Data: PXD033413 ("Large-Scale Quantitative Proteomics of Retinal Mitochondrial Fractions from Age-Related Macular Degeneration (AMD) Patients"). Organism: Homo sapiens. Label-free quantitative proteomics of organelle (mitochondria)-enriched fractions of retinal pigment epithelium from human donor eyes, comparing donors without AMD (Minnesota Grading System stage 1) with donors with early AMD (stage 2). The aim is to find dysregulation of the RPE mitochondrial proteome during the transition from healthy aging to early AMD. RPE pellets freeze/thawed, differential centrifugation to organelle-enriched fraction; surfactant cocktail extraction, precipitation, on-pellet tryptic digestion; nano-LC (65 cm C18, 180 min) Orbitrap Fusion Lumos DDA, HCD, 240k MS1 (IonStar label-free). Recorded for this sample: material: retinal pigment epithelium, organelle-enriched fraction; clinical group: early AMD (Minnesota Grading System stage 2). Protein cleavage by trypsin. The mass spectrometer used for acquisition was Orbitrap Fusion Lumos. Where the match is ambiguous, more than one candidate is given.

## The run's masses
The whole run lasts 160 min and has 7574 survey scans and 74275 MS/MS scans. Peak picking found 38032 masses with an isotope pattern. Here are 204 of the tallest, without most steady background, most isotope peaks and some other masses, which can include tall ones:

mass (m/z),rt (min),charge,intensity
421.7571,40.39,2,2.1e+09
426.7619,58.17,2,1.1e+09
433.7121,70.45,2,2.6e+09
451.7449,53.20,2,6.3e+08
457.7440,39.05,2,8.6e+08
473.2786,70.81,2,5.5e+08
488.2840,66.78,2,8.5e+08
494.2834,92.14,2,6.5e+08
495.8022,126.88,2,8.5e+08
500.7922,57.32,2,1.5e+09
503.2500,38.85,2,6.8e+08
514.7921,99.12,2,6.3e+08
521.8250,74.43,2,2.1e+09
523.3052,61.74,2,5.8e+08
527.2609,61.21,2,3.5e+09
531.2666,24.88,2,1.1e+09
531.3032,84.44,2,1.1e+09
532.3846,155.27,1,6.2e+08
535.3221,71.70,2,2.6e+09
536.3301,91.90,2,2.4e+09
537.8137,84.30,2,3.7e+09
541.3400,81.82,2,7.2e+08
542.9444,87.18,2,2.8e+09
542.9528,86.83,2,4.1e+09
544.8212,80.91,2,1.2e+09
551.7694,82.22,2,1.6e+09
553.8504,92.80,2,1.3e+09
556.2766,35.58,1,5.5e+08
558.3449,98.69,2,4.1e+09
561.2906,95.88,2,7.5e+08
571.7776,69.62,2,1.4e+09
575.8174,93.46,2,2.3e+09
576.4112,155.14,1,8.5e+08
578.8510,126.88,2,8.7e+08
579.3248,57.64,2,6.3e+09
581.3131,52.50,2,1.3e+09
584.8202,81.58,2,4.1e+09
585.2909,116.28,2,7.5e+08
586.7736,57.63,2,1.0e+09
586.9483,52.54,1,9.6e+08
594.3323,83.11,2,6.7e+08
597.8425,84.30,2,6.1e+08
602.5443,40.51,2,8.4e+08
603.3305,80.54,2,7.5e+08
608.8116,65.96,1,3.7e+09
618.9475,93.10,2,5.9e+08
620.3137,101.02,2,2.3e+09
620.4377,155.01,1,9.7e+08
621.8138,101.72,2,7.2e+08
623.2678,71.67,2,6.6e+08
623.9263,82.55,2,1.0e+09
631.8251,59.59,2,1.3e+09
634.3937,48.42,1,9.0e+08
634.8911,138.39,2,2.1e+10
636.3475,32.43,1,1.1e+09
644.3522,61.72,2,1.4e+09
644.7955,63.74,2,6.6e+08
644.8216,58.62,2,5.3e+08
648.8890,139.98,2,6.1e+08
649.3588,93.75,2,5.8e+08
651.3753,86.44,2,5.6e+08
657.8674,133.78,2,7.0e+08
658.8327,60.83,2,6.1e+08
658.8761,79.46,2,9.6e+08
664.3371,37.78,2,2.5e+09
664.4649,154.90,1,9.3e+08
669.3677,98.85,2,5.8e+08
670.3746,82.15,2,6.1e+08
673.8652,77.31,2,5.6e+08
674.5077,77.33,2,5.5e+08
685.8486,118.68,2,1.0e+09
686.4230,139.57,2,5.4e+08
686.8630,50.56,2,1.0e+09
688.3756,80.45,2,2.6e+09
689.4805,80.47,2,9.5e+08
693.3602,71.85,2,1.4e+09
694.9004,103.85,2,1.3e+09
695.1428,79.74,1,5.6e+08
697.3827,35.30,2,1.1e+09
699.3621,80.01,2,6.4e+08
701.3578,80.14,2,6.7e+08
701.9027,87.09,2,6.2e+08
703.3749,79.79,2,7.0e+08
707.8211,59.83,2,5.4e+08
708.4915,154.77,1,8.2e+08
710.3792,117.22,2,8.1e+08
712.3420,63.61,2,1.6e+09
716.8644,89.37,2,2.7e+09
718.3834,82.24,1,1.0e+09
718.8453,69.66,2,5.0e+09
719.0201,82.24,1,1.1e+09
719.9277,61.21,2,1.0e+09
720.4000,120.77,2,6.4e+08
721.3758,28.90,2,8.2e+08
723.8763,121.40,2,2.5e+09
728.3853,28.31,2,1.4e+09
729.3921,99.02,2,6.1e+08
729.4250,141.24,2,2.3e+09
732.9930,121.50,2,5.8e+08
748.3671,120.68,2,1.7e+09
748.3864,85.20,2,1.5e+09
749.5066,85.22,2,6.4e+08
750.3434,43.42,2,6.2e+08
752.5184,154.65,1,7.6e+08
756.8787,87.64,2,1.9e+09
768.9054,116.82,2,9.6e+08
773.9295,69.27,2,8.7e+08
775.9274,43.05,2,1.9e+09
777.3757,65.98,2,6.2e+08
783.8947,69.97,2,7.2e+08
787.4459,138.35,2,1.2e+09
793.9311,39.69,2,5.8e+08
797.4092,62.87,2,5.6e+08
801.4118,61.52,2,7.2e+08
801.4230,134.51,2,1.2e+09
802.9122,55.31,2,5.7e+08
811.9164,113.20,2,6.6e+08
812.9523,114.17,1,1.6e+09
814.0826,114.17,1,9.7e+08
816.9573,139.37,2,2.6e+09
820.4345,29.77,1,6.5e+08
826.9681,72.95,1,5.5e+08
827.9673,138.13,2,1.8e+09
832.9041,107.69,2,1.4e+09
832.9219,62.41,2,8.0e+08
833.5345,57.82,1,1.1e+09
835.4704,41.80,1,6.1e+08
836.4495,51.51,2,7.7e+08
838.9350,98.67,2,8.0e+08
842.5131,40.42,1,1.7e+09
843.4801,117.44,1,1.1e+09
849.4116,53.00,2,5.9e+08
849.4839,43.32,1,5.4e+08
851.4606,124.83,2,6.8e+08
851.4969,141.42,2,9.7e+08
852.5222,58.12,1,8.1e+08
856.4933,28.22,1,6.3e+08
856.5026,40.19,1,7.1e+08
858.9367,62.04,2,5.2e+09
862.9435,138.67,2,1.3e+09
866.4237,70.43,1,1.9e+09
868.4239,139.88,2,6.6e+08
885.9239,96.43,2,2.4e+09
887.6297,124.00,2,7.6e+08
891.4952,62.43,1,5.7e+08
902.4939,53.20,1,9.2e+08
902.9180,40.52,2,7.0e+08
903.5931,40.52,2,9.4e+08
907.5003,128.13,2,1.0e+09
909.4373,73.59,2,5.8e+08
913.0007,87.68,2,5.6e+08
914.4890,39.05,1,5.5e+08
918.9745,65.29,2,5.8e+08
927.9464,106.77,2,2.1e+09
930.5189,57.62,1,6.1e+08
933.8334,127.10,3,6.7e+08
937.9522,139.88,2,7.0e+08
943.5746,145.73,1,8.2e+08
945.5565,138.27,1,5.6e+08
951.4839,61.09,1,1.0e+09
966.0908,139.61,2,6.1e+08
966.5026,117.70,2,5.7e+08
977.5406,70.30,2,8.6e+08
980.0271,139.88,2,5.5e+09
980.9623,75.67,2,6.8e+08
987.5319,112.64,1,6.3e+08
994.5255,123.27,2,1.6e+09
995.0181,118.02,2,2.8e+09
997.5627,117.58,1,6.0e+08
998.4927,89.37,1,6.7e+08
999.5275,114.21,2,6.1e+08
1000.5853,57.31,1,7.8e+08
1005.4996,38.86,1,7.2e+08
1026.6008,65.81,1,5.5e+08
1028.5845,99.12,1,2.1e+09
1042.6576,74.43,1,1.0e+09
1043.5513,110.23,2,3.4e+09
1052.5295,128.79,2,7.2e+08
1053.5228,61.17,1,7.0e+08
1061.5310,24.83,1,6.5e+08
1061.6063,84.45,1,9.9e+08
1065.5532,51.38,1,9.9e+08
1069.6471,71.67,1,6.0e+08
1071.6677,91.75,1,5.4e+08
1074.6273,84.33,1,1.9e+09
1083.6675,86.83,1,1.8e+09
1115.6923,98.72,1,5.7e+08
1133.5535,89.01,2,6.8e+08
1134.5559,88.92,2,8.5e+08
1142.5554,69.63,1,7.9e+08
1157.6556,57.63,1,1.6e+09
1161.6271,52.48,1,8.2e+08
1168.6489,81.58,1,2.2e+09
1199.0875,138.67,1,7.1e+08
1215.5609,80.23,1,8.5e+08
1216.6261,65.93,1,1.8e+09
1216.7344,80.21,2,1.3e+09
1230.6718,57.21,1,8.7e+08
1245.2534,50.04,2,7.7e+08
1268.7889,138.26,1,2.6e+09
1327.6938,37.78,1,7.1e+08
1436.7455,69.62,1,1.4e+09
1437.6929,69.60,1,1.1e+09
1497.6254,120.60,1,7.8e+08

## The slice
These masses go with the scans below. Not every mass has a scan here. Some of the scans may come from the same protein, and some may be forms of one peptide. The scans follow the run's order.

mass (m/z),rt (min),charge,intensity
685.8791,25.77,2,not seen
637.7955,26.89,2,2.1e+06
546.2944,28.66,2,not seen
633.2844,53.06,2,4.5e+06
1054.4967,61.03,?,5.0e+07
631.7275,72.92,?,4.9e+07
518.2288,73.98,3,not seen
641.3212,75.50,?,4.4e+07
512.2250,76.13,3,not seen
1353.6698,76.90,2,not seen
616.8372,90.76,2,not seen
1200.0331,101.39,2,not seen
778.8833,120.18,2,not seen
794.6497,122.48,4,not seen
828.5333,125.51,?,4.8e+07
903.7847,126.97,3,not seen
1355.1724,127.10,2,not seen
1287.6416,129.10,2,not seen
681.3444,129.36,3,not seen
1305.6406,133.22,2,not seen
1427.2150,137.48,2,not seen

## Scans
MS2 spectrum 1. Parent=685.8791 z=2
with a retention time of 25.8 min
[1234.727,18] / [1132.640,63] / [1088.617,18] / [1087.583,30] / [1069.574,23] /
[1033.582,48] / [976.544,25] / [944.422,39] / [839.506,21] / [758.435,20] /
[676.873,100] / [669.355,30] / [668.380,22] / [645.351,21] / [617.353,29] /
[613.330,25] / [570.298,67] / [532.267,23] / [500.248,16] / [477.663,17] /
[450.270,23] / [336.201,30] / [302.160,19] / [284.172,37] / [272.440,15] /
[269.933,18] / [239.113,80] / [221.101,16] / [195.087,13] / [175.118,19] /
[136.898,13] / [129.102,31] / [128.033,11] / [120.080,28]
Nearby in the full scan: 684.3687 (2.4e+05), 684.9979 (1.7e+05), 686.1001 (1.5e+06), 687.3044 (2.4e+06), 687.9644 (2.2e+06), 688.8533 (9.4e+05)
Peptide candidates:
1. HTVGHIILSEHK, probability 0.99
From: Tyrosine-protein kinase Mer (MERTK, Q12866)
Annotation: 129.102 y1-H2O; 195.087 internal-GH; 221.101 b2-H2O; 239.113 b2; 284.172 y2; 500.248 y4; 532.267 b5; 613.330 y5; 617.353 y11++; 645.351 b6; 676.873 precursor-H2O++; 758.435 b7; 839.506 y7; 976.544 y8; 1033.582 y9; 1069.574 b10-H2O; 1087.583 b10; 1132.640 y10

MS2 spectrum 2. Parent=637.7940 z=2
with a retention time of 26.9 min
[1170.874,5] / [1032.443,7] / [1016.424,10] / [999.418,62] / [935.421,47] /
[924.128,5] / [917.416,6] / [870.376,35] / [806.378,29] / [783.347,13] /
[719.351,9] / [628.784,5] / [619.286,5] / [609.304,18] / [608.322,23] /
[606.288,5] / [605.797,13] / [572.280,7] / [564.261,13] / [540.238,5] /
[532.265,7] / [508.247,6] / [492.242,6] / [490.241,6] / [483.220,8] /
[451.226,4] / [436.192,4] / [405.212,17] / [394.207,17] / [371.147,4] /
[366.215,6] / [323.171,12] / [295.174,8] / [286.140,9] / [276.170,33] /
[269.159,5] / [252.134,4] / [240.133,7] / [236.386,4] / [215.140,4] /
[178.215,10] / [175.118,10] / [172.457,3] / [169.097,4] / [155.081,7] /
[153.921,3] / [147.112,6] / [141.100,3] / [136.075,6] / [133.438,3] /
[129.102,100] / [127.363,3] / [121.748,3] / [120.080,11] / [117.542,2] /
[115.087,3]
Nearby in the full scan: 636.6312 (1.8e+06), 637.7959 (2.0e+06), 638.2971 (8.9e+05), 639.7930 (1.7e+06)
Peptide candidates:
1. FKESFAEM(ox)NR, probability 0.99
From: Cytochrome c oxidase subunit 4 isoform 1, mitochondrial (COX4I1, P13073)
Annotation: 120.080 imm. F; 175.118 y1; 276.170 b2; 405.212 b3; 436.192 y3; 492.242 b4; 564.261 y9++; 572.280 y5-CH4SO; 605.797 precursor-CH4SO++; 628.784 precursor-H2O++; 783.347 y6; 806.378 y7-CH4SO; 870.376 y7; 935.421 y8-CH4SO; 999.418 y8

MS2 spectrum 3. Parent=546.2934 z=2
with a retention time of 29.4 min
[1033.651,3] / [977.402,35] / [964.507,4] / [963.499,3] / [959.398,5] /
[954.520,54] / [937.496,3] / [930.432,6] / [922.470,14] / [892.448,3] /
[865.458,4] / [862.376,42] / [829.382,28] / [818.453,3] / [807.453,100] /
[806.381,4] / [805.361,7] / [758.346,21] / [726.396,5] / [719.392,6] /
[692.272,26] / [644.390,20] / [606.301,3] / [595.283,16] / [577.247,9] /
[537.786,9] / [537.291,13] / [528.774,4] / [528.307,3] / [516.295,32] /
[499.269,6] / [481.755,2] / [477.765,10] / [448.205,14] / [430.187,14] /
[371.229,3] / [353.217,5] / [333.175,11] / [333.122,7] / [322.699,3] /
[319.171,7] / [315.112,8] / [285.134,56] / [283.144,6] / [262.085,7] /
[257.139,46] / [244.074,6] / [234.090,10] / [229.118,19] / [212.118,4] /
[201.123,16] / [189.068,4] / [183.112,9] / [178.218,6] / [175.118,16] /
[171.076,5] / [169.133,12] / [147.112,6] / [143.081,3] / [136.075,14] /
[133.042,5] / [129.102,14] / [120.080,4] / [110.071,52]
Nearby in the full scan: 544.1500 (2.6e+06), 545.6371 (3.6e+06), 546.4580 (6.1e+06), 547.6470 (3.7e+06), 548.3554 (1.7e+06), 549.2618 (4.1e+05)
Peptide candidates:
1. HFYKPMLR, probability 0.99
From: Diacylglycerol O-acyltransferase 1 (DGAT1, O75907)
Annotation: 110.071 imm. H; 120.080 imm. F; 136.075 imm. Y; 175.118 y1; 257.139 a2; 285.134 b2; 322.699 y5++; 430.187 b3-H2O; 477.765 y7++; 499.269 y4-NH3; 516.295 y4; 537.291 precursor-H2O++; 644.390 y5; 807.453 y6; 937.496 y7-NH3; 954.520 y7

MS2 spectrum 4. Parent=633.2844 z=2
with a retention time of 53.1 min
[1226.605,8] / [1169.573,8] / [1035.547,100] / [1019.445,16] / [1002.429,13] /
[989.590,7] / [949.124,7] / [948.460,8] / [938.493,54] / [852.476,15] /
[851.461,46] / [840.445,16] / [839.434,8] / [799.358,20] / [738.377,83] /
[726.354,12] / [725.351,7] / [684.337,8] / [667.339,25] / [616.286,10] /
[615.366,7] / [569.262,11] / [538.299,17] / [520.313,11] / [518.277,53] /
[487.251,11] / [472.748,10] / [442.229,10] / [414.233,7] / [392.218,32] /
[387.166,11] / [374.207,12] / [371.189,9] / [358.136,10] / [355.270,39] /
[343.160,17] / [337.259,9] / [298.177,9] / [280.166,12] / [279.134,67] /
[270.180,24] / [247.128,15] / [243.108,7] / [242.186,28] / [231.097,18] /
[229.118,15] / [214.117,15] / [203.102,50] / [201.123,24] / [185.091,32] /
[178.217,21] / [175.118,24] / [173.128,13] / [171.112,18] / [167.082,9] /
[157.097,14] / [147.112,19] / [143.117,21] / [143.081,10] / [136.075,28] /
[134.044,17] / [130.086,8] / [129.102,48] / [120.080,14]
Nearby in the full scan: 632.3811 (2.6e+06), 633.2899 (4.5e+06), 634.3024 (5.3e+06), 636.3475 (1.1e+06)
Peptide candidates:
1. AAAEVNQDYGLD, probability 0.90
From: Fumarate hydratase, mitochondrial (FH, P07954)
Annotation: 134.044 y1; 136.075 imm. Y; 143.081 b2; 214.117 b3; 229.118 y2-H2O; 247.128 y2; 343.160 b4; 414.233 a5; 442.229 b5; 684.337 b7; 799.358 b8; 1019.445 b10

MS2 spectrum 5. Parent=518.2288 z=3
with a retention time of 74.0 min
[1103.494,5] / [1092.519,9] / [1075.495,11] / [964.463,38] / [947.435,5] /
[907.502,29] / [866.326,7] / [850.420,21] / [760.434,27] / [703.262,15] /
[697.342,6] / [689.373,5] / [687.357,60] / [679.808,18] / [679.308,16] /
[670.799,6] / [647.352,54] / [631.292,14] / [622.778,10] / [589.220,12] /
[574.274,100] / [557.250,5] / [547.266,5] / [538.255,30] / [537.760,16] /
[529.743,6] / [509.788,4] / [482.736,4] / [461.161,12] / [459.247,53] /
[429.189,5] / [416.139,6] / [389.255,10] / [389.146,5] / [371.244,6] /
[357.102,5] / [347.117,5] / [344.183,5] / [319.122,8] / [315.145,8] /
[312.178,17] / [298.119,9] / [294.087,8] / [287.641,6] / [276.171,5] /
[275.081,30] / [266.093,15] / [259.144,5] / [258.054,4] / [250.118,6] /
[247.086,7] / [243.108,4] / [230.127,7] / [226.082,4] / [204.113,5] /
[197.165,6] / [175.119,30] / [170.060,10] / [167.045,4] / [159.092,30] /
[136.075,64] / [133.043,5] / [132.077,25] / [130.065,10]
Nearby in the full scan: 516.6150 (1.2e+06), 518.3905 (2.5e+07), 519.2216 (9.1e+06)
Peptide candidates:
1. NC(cam)WQNYLDFHR, probability 0.99
From: Cytochrome c oxidase subunit 6B1 (COX6B1, P14854)
Annotation: 133.043 imm. C(cam); 136.075 imm. Y; 159.092 imm. W; 175.119 y1; 230.127 y3++; 243.108 internal-QN; 247.086 a2; 258.054 b2-NH3; 275.081 b2; 287.641 y4++; 312.178 y2; 315.145 internal-WQ; 319.122 internal-C(cam)W-CO; 344.183 y5++; 347.117 internal-C(cam)W; 429.189 internal-WQN; 459.247 y3; 461.161 b3; 482.736 y7++; 537.760 y8-H2O++; 538.255 y8-NH3++; 557.250 y4-NH3; 574.274 y4; 589.220 b4; 631.292 y9-NH3++; 687.357 y5; 703.262 b5; 850.420 y6; 866.326 b6; 947.435 y7-NH3; 964.463 y7; 1075.495 y8-NH3; 1092.519 y8

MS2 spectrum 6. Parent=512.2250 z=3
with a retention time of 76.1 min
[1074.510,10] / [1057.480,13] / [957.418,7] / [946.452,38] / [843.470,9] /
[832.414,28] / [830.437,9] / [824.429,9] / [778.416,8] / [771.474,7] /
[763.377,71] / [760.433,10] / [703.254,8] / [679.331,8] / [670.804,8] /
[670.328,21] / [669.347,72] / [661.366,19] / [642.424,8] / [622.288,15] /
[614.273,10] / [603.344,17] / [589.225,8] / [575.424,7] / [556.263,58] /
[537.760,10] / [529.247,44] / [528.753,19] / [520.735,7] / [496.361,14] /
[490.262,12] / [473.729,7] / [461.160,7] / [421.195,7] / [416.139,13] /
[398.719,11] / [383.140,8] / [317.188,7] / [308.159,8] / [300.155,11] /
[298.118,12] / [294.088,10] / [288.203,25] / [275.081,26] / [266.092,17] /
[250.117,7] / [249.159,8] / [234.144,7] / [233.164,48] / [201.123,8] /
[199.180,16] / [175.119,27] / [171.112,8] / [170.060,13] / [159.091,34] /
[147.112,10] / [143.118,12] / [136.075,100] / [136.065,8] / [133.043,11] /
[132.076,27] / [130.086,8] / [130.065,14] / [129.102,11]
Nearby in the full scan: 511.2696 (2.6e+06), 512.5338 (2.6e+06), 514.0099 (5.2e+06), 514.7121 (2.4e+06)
Relative to scan 5, this peptide measures about 18.01 Da lighter. Recurring here: that scan's b2, b3 and y1. Shifted by that mass, divided by the ion's charge: that scan's y4 to 556.263, y5 to 669.347, y6 to 832.414, y7 to 946.452, y7++ to 473.729.
Peptide candidates:
1. NC(cam)WQNYLD(-h2o)FHR, probability 0.85
From: Cytochrome c oxidase subunit 6B1 (COX6B1, P14854)
Annotation: 133.043 imm. C(cam); 136.075 imm. Y; 159.091 imm. W; 175.119 y1; 275.081 b2; 461.160 b3; 473.729 y7++; 528.753 y8-H2O++; 529.247 y8-NH3++; 537.760 y8++; 556.263 y4; 622.288 y9-NH3++; 669.347 y5; 832.414 y6; 946.452 y7; 1057.480 y8-NH3; 1074.510 y8

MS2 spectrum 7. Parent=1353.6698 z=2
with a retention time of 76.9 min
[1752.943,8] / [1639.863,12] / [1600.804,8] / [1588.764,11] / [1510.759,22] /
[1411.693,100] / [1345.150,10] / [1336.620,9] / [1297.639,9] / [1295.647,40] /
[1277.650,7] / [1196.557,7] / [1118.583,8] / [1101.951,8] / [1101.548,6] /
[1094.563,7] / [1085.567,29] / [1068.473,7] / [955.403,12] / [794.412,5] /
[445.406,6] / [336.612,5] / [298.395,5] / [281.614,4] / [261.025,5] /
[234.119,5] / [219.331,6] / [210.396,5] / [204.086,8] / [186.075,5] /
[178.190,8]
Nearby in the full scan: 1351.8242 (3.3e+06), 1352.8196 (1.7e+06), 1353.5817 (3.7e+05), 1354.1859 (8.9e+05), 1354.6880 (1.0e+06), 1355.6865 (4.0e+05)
Peptide candidates:
1. IEYDTFGELKVPNDKYYGAQTVR, probability 0.90
From: Fumarate hydratase, mitochondrial (FH, P07954)
Annotation: 794.412 y7; 955.403 b8; 1068.473 b9; 1085.567 y9; 1295.647 b11; 1345.150 precursor-NH3++; 1411.693 y12; 1510.759 y13

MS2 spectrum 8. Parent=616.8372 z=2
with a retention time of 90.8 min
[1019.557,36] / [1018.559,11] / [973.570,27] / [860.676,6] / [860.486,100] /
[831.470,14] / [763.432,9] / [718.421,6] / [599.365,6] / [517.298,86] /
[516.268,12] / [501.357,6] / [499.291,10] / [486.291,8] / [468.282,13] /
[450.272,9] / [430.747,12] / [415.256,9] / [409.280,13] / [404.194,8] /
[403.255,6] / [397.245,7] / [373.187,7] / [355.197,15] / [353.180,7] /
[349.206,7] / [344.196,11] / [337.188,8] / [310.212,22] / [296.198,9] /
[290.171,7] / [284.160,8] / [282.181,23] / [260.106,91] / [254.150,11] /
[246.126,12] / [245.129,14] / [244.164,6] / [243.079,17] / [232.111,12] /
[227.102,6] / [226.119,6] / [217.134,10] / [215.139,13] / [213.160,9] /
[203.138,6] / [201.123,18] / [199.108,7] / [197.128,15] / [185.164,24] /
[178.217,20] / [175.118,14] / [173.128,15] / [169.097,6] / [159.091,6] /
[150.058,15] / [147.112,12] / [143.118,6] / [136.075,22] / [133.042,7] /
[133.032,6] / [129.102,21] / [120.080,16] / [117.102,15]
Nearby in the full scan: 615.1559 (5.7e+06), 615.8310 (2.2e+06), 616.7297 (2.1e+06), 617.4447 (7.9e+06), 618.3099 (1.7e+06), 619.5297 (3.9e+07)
Peptide candidates:
1. VC(cam)LPFVPATTK, probability 0.99
From: ATP synthase subunit C lysine N-methyltransferase (ATPSCKMT, Q6P4H8)
Annotation: 120.080 imm. F; 129.102 y1-H2O; 133.042 imm. C(cam); 147.112 y1; 232.111 a2; 260.106 b2; 344.196 internal-PFV; 349.206 y3; 373.187 b3; 430.747 y8++; 499.291 y5-H2O; 517.298 y5; 763.432 y7; 860.486 y8; 973.570 y9

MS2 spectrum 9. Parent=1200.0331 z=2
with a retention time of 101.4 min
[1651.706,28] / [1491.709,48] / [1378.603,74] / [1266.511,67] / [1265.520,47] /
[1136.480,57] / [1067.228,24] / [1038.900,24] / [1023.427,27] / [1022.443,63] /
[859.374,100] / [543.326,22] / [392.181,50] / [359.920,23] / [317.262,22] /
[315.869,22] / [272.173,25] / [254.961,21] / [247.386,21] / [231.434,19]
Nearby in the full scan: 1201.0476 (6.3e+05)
Peptide candidates:
1. YLDINEC(cam)ILENYPEC(cam)SNPR, probability 0.99
From: Uronyl 2-sulfotransferase (UST, Q9Y2C2)
Annotation: 272.173 y2; 392.181 b3; 859.374 y7; 1022.443 y8; 1136.480 y9; 1265.520 y10; 1378.603 y11; 1491.709 y12; 1651.706 y13

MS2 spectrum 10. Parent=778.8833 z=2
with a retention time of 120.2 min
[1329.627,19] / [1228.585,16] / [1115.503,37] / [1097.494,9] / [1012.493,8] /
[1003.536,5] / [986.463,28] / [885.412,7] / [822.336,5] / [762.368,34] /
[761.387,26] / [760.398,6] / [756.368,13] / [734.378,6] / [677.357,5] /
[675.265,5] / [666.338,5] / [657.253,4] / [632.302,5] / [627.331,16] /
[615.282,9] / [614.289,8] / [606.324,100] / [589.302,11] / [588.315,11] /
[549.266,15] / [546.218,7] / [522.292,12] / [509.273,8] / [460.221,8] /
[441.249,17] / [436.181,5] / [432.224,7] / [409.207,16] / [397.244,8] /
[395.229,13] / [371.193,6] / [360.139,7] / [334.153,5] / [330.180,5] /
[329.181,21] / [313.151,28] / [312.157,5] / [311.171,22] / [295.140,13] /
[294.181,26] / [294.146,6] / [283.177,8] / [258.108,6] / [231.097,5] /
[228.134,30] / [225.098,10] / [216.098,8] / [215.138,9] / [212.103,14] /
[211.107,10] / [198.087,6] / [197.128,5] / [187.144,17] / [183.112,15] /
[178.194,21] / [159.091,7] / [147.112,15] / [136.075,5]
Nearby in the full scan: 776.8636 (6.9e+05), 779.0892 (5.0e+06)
Peptide candidates:
1. LNTLETEEWFFK, probability 0.99
From: Tyrosine-protein kinase Lyn (LYN, P07948)
Annotation: 147.112 y1; 159.091 imm. W; 211.107 b2-NH3; 228.134 b2; 294.181 y2; 311.171 b3-H2O; 312.157 b3-NH3; 329.181 b3; 360.139 internal-ETE; 441.249 y3; 546.218 internal-TEEW; 627.331 y4; 756.368 y5; 885.412 y6; 986.463 y7; 1097.494 y8-H2O; 1115.503 y8; 1228.585 y9; 1329.627 y10

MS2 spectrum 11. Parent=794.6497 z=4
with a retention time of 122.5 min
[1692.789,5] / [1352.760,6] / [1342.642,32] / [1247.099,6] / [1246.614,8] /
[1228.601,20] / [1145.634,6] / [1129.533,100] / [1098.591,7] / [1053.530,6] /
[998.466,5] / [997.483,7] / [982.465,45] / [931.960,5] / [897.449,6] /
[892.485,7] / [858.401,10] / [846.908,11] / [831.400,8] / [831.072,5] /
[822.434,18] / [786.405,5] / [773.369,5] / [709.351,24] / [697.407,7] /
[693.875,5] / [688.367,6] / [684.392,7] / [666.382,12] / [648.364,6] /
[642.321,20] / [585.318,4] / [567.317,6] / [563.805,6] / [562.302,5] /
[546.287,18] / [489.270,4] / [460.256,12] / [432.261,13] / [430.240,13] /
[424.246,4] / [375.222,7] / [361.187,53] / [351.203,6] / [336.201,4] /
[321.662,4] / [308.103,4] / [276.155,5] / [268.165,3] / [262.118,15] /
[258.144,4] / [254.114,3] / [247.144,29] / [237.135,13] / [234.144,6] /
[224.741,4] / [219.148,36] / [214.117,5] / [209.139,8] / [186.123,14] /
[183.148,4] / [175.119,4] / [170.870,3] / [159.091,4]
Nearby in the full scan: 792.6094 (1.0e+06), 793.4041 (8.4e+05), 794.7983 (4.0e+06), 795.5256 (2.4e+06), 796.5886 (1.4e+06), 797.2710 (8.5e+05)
Peptide candidates:
1. SPSVLTVPGLTEMAVFSC(cam)EAHNDKGLTVSK via the M+1 peak, probability 0.90
From: Tyrosine-protein kinase Mer (MERTK, Q12866)
Annotation: 234.144 y2; 254.114 b3-H2O; 424.246 y8++; 567.317 b6-H2O; 585.318 b6; 666.382 b7-H2O; 684.392 b7; 773.369 y14++; 831.072 y23+++; 831.400 y23+++ M+1; 846.908 y15++; 931.960 y17++; 997.483 y18++; 1098.591 y10; 1692.789 y15

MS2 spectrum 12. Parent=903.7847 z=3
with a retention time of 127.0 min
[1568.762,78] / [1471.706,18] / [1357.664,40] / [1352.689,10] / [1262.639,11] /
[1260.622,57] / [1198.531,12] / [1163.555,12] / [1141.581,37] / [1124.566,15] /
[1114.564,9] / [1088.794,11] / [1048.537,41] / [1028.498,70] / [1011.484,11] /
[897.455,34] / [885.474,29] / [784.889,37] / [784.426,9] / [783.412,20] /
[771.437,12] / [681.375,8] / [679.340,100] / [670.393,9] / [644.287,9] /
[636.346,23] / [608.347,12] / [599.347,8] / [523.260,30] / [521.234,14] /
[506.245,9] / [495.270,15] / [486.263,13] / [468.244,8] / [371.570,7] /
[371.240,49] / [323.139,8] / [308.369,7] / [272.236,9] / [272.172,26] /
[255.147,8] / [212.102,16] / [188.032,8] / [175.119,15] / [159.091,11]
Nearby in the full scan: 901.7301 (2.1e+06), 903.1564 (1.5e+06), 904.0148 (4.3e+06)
Peptide candidates:
1. GTNHLLFNMLPGGPPDYNTALDVPR, probability 0.99
From: Exostosin-2 (EXT2, Q93063)
Annotation: 175.119 y1; 212.102 internal-PGG; 255.147 y2-NH3; 272.172 y2; 371.240 y3; 486.263 y4; 495.270 a5; 506.245 internal-LFNM; 521.234 internal-PGGPPD; 523.260 b5; 599.347 y5; 608.347 a6; 636.346 b6; 670.393 y6; 679.340 y12++; 771.437 y7; 783.412 b7; 784.889 y15++; 885.474 y8; 897.455 b8; 1011.484 b9-NH3; 1028.498 b9; 1048.537 y9; 1124.566 b10-NH3; 1141.581 b10; 1163.555 y10; 1260.622 y11; 1352.689 b13; 1357.664 y12; 1471.706 y14; 1568.762 y15

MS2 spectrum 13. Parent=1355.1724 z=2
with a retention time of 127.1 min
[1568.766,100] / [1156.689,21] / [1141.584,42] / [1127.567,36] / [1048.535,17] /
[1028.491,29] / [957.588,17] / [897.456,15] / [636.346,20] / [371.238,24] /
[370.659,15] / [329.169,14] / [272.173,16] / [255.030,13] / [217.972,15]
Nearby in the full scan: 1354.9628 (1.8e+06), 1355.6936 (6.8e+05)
The same neutral mass as scan 12, at another charge and at about the same time. Recurring here: scan 12's b6, b8, b9, b10, y2, y3, y9 and y15.
Peptide candidates:
1. GTNHLLFNMLPGGPPDYNTALDVPR, probability 0.90
From: Exostosin-2 (EXT2, Q93063)
Annotation: 272.173 y2; 371.238 y3; 636.346 b6; 897.456 b8; 1028.491 b9; 1048.535 y9; 1141.584 b10; 1568.766 y15

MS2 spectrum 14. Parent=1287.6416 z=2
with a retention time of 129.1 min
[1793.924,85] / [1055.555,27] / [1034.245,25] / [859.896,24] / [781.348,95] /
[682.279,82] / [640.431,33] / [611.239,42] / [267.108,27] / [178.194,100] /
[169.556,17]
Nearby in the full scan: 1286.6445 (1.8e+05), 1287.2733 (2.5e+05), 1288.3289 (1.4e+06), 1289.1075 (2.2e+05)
Peptide candidates:
1. (fo)-THTQDAVPLTLGQEFSGYVQQVK, probability 0.25
2. T(fo)HTQDAVPLTLGQEFSGYVQQVK, probability 0.15
The doubt is over which residue is modified.
From: Fumarate hydratase, mitochondrial (FH, P07954), if the peptide is right
Annotation (first sequence): 267.108 b2; 611.239 b5; 682.279 b6; 781.348 b7; 1055.555 y9; 1793.924 y16

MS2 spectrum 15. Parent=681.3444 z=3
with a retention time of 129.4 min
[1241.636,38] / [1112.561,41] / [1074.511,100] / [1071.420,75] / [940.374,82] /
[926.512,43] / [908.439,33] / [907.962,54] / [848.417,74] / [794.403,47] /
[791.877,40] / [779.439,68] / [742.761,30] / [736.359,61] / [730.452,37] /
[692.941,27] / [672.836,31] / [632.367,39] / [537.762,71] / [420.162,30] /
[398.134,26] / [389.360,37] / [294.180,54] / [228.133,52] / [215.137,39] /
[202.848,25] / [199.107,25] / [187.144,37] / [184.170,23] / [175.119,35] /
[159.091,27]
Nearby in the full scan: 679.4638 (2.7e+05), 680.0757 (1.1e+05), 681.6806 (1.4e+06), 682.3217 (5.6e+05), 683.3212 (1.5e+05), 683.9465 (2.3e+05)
Compared with scan 10, the neutral mass is about 485.26 Da heavier. Recurring here: scan 10's b2. Moved by the same mass: that scan's y1 to 632.367 (y5 here), y2 to 779.439 (y6 here), y3 to 926.512 (y7 here), y5 to 1241.636 (y9 here).
Peptide candidates:
1. LNTLETEEWFFKDITR, probability 0.90
From: Tyrosine-protein kinase Lyn (LYN, P07948)
Annotation: 159.091 imm. W; 175.119 y1; 228.133 b2; 632.367 y5; 736.359 y11++; 779.439 y6; 791.877 y12-H2O++; 848.417 y13-H2O++; 907.962 y14++; 926.512 y7; 1241.636 y9

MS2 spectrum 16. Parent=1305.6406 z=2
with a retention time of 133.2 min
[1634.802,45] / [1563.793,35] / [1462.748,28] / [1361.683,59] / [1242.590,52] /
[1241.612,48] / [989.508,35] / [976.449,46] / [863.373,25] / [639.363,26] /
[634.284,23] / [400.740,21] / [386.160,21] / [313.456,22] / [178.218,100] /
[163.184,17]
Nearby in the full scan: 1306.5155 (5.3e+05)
Peptide candidates:
1. GHN(-nh3)GWVTQIATTPQFPDMILSASR, probability 0.25
2. GHNGWVTQ(-nh3)IATTPQFPDMILSASR, probability 0.10
The doubt is over which residue is modified.
From: Small ribosomal subunit protein RACK1 (RACK1, P63244), if the peptide is right
Annotation (first sequence): 634.284 b6; 863.373 b8; 976.449 b9; 989.508 y9; 1361.683 y12; 1462.748 y13; 1563.793 y14; 1634.802 y15

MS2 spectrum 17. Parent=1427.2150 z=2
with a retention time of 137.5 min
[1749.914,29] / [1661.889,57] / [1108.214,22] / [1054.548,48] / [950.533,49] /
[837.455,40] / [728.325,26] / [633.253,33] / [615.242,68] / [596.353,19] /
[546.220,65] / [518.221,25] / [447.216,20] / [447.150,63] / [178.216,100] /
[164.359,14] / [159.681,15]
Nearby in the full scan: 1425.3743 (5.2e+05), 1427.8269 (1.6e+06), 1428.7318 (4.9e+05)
Peptide candidates:
1. (pyro)-QGYDVSIPVYSPLSAEVDLPEKGPGPR, probability 0.90
From: Exostosin-2 (EXT2, Q93063)
Annotation: 447.150 b4; 518.221 a5; 546.220 b5; 615.242 b6-H2O; 633.253 b6; 728.325 b7-H2O; 837.455 y8; 950.533 y9; 1054.548 y20++; 1661.889 y16

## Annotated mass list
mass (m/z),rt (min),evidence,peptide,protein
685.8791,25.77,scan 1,HTVGHIILSEHK,MERTK
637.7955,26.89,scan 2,FKESFAEM(ox)NR,COX4I1
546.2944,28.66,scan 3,HFYKPMLR,DGAT1
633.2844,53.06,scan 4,AAAEVNQDYGLD,FH
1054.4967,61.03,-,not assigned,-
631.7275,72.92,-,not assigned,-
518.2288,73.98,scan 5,NC(cam)WQNYLDFHR,COX6B1
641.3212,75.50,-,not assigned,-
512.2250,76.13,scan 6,NC(cam)WQNYLD(-h2o)FHR,COX6B1
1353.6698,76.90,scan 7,IEYDTFGELKVPNDKYYGAQTVR,FH
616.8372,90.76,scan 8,VC(cam)LPFVPATTK,ATPSCKMT
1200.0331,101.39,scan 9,YLDINEC(cam)ILENYPEC(cam)SNPR,UST
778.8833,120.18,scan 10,LNTLETEEWFFK,LYN
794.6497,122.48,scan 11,SPSVLTVPGLTEMAVFSC(cam)EAHNDKGLTVSK via the M+1 peak,MERTK
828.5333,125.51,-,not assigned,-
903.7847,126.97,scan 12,GTNHLLFNMLPGGPPDYNTALDVPR,EXT2
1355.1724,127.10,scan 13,GTNHLLFNMLPGGPPDYNTALDVPR,EXT2
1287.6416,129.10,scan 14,(fo)-THTQDAVPLTLGQEFSGYVQQVK (only a guess),"FH, if the peptide is right"
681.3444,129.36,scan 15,LNTLETEEWFFKDITR,LYN
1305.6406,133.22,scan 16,GHN(-nh3)GWVTQIATTPQFPDMILSASR (only a guess),"RACK1, if the peptide is right"
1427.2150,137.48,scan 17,(pyro)-QGYDVSIPVYSPLSAEVDLPEKGPGPR,EXT2

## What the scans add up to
- Scans 1 and 11: 2 peptides of Tyrosine-protein kinase Mer (MERTK, Q12866). These scans cover residues 98-109 and 245-274 of its 999 residues.
- Scans 4 and 7: 2 peptides of Fumarate hydratase, mitochondrial (FH, P07954). These scans cover residues 52-74 and 102-113 of its 510 residues. Scan 14 may belong here too.
- Scans 10 and 15: 2 peptides of Tyrosine-protein kinase Lyn (LYN, P07948). These scans cover residues 121-136 of its 512 residues.
- Scans 12, 13 and 17: 2 peptides of Exostosin-2 (EXT2, Q93063). These scans cover residues 183-207 and 224-250 of its 718 residues.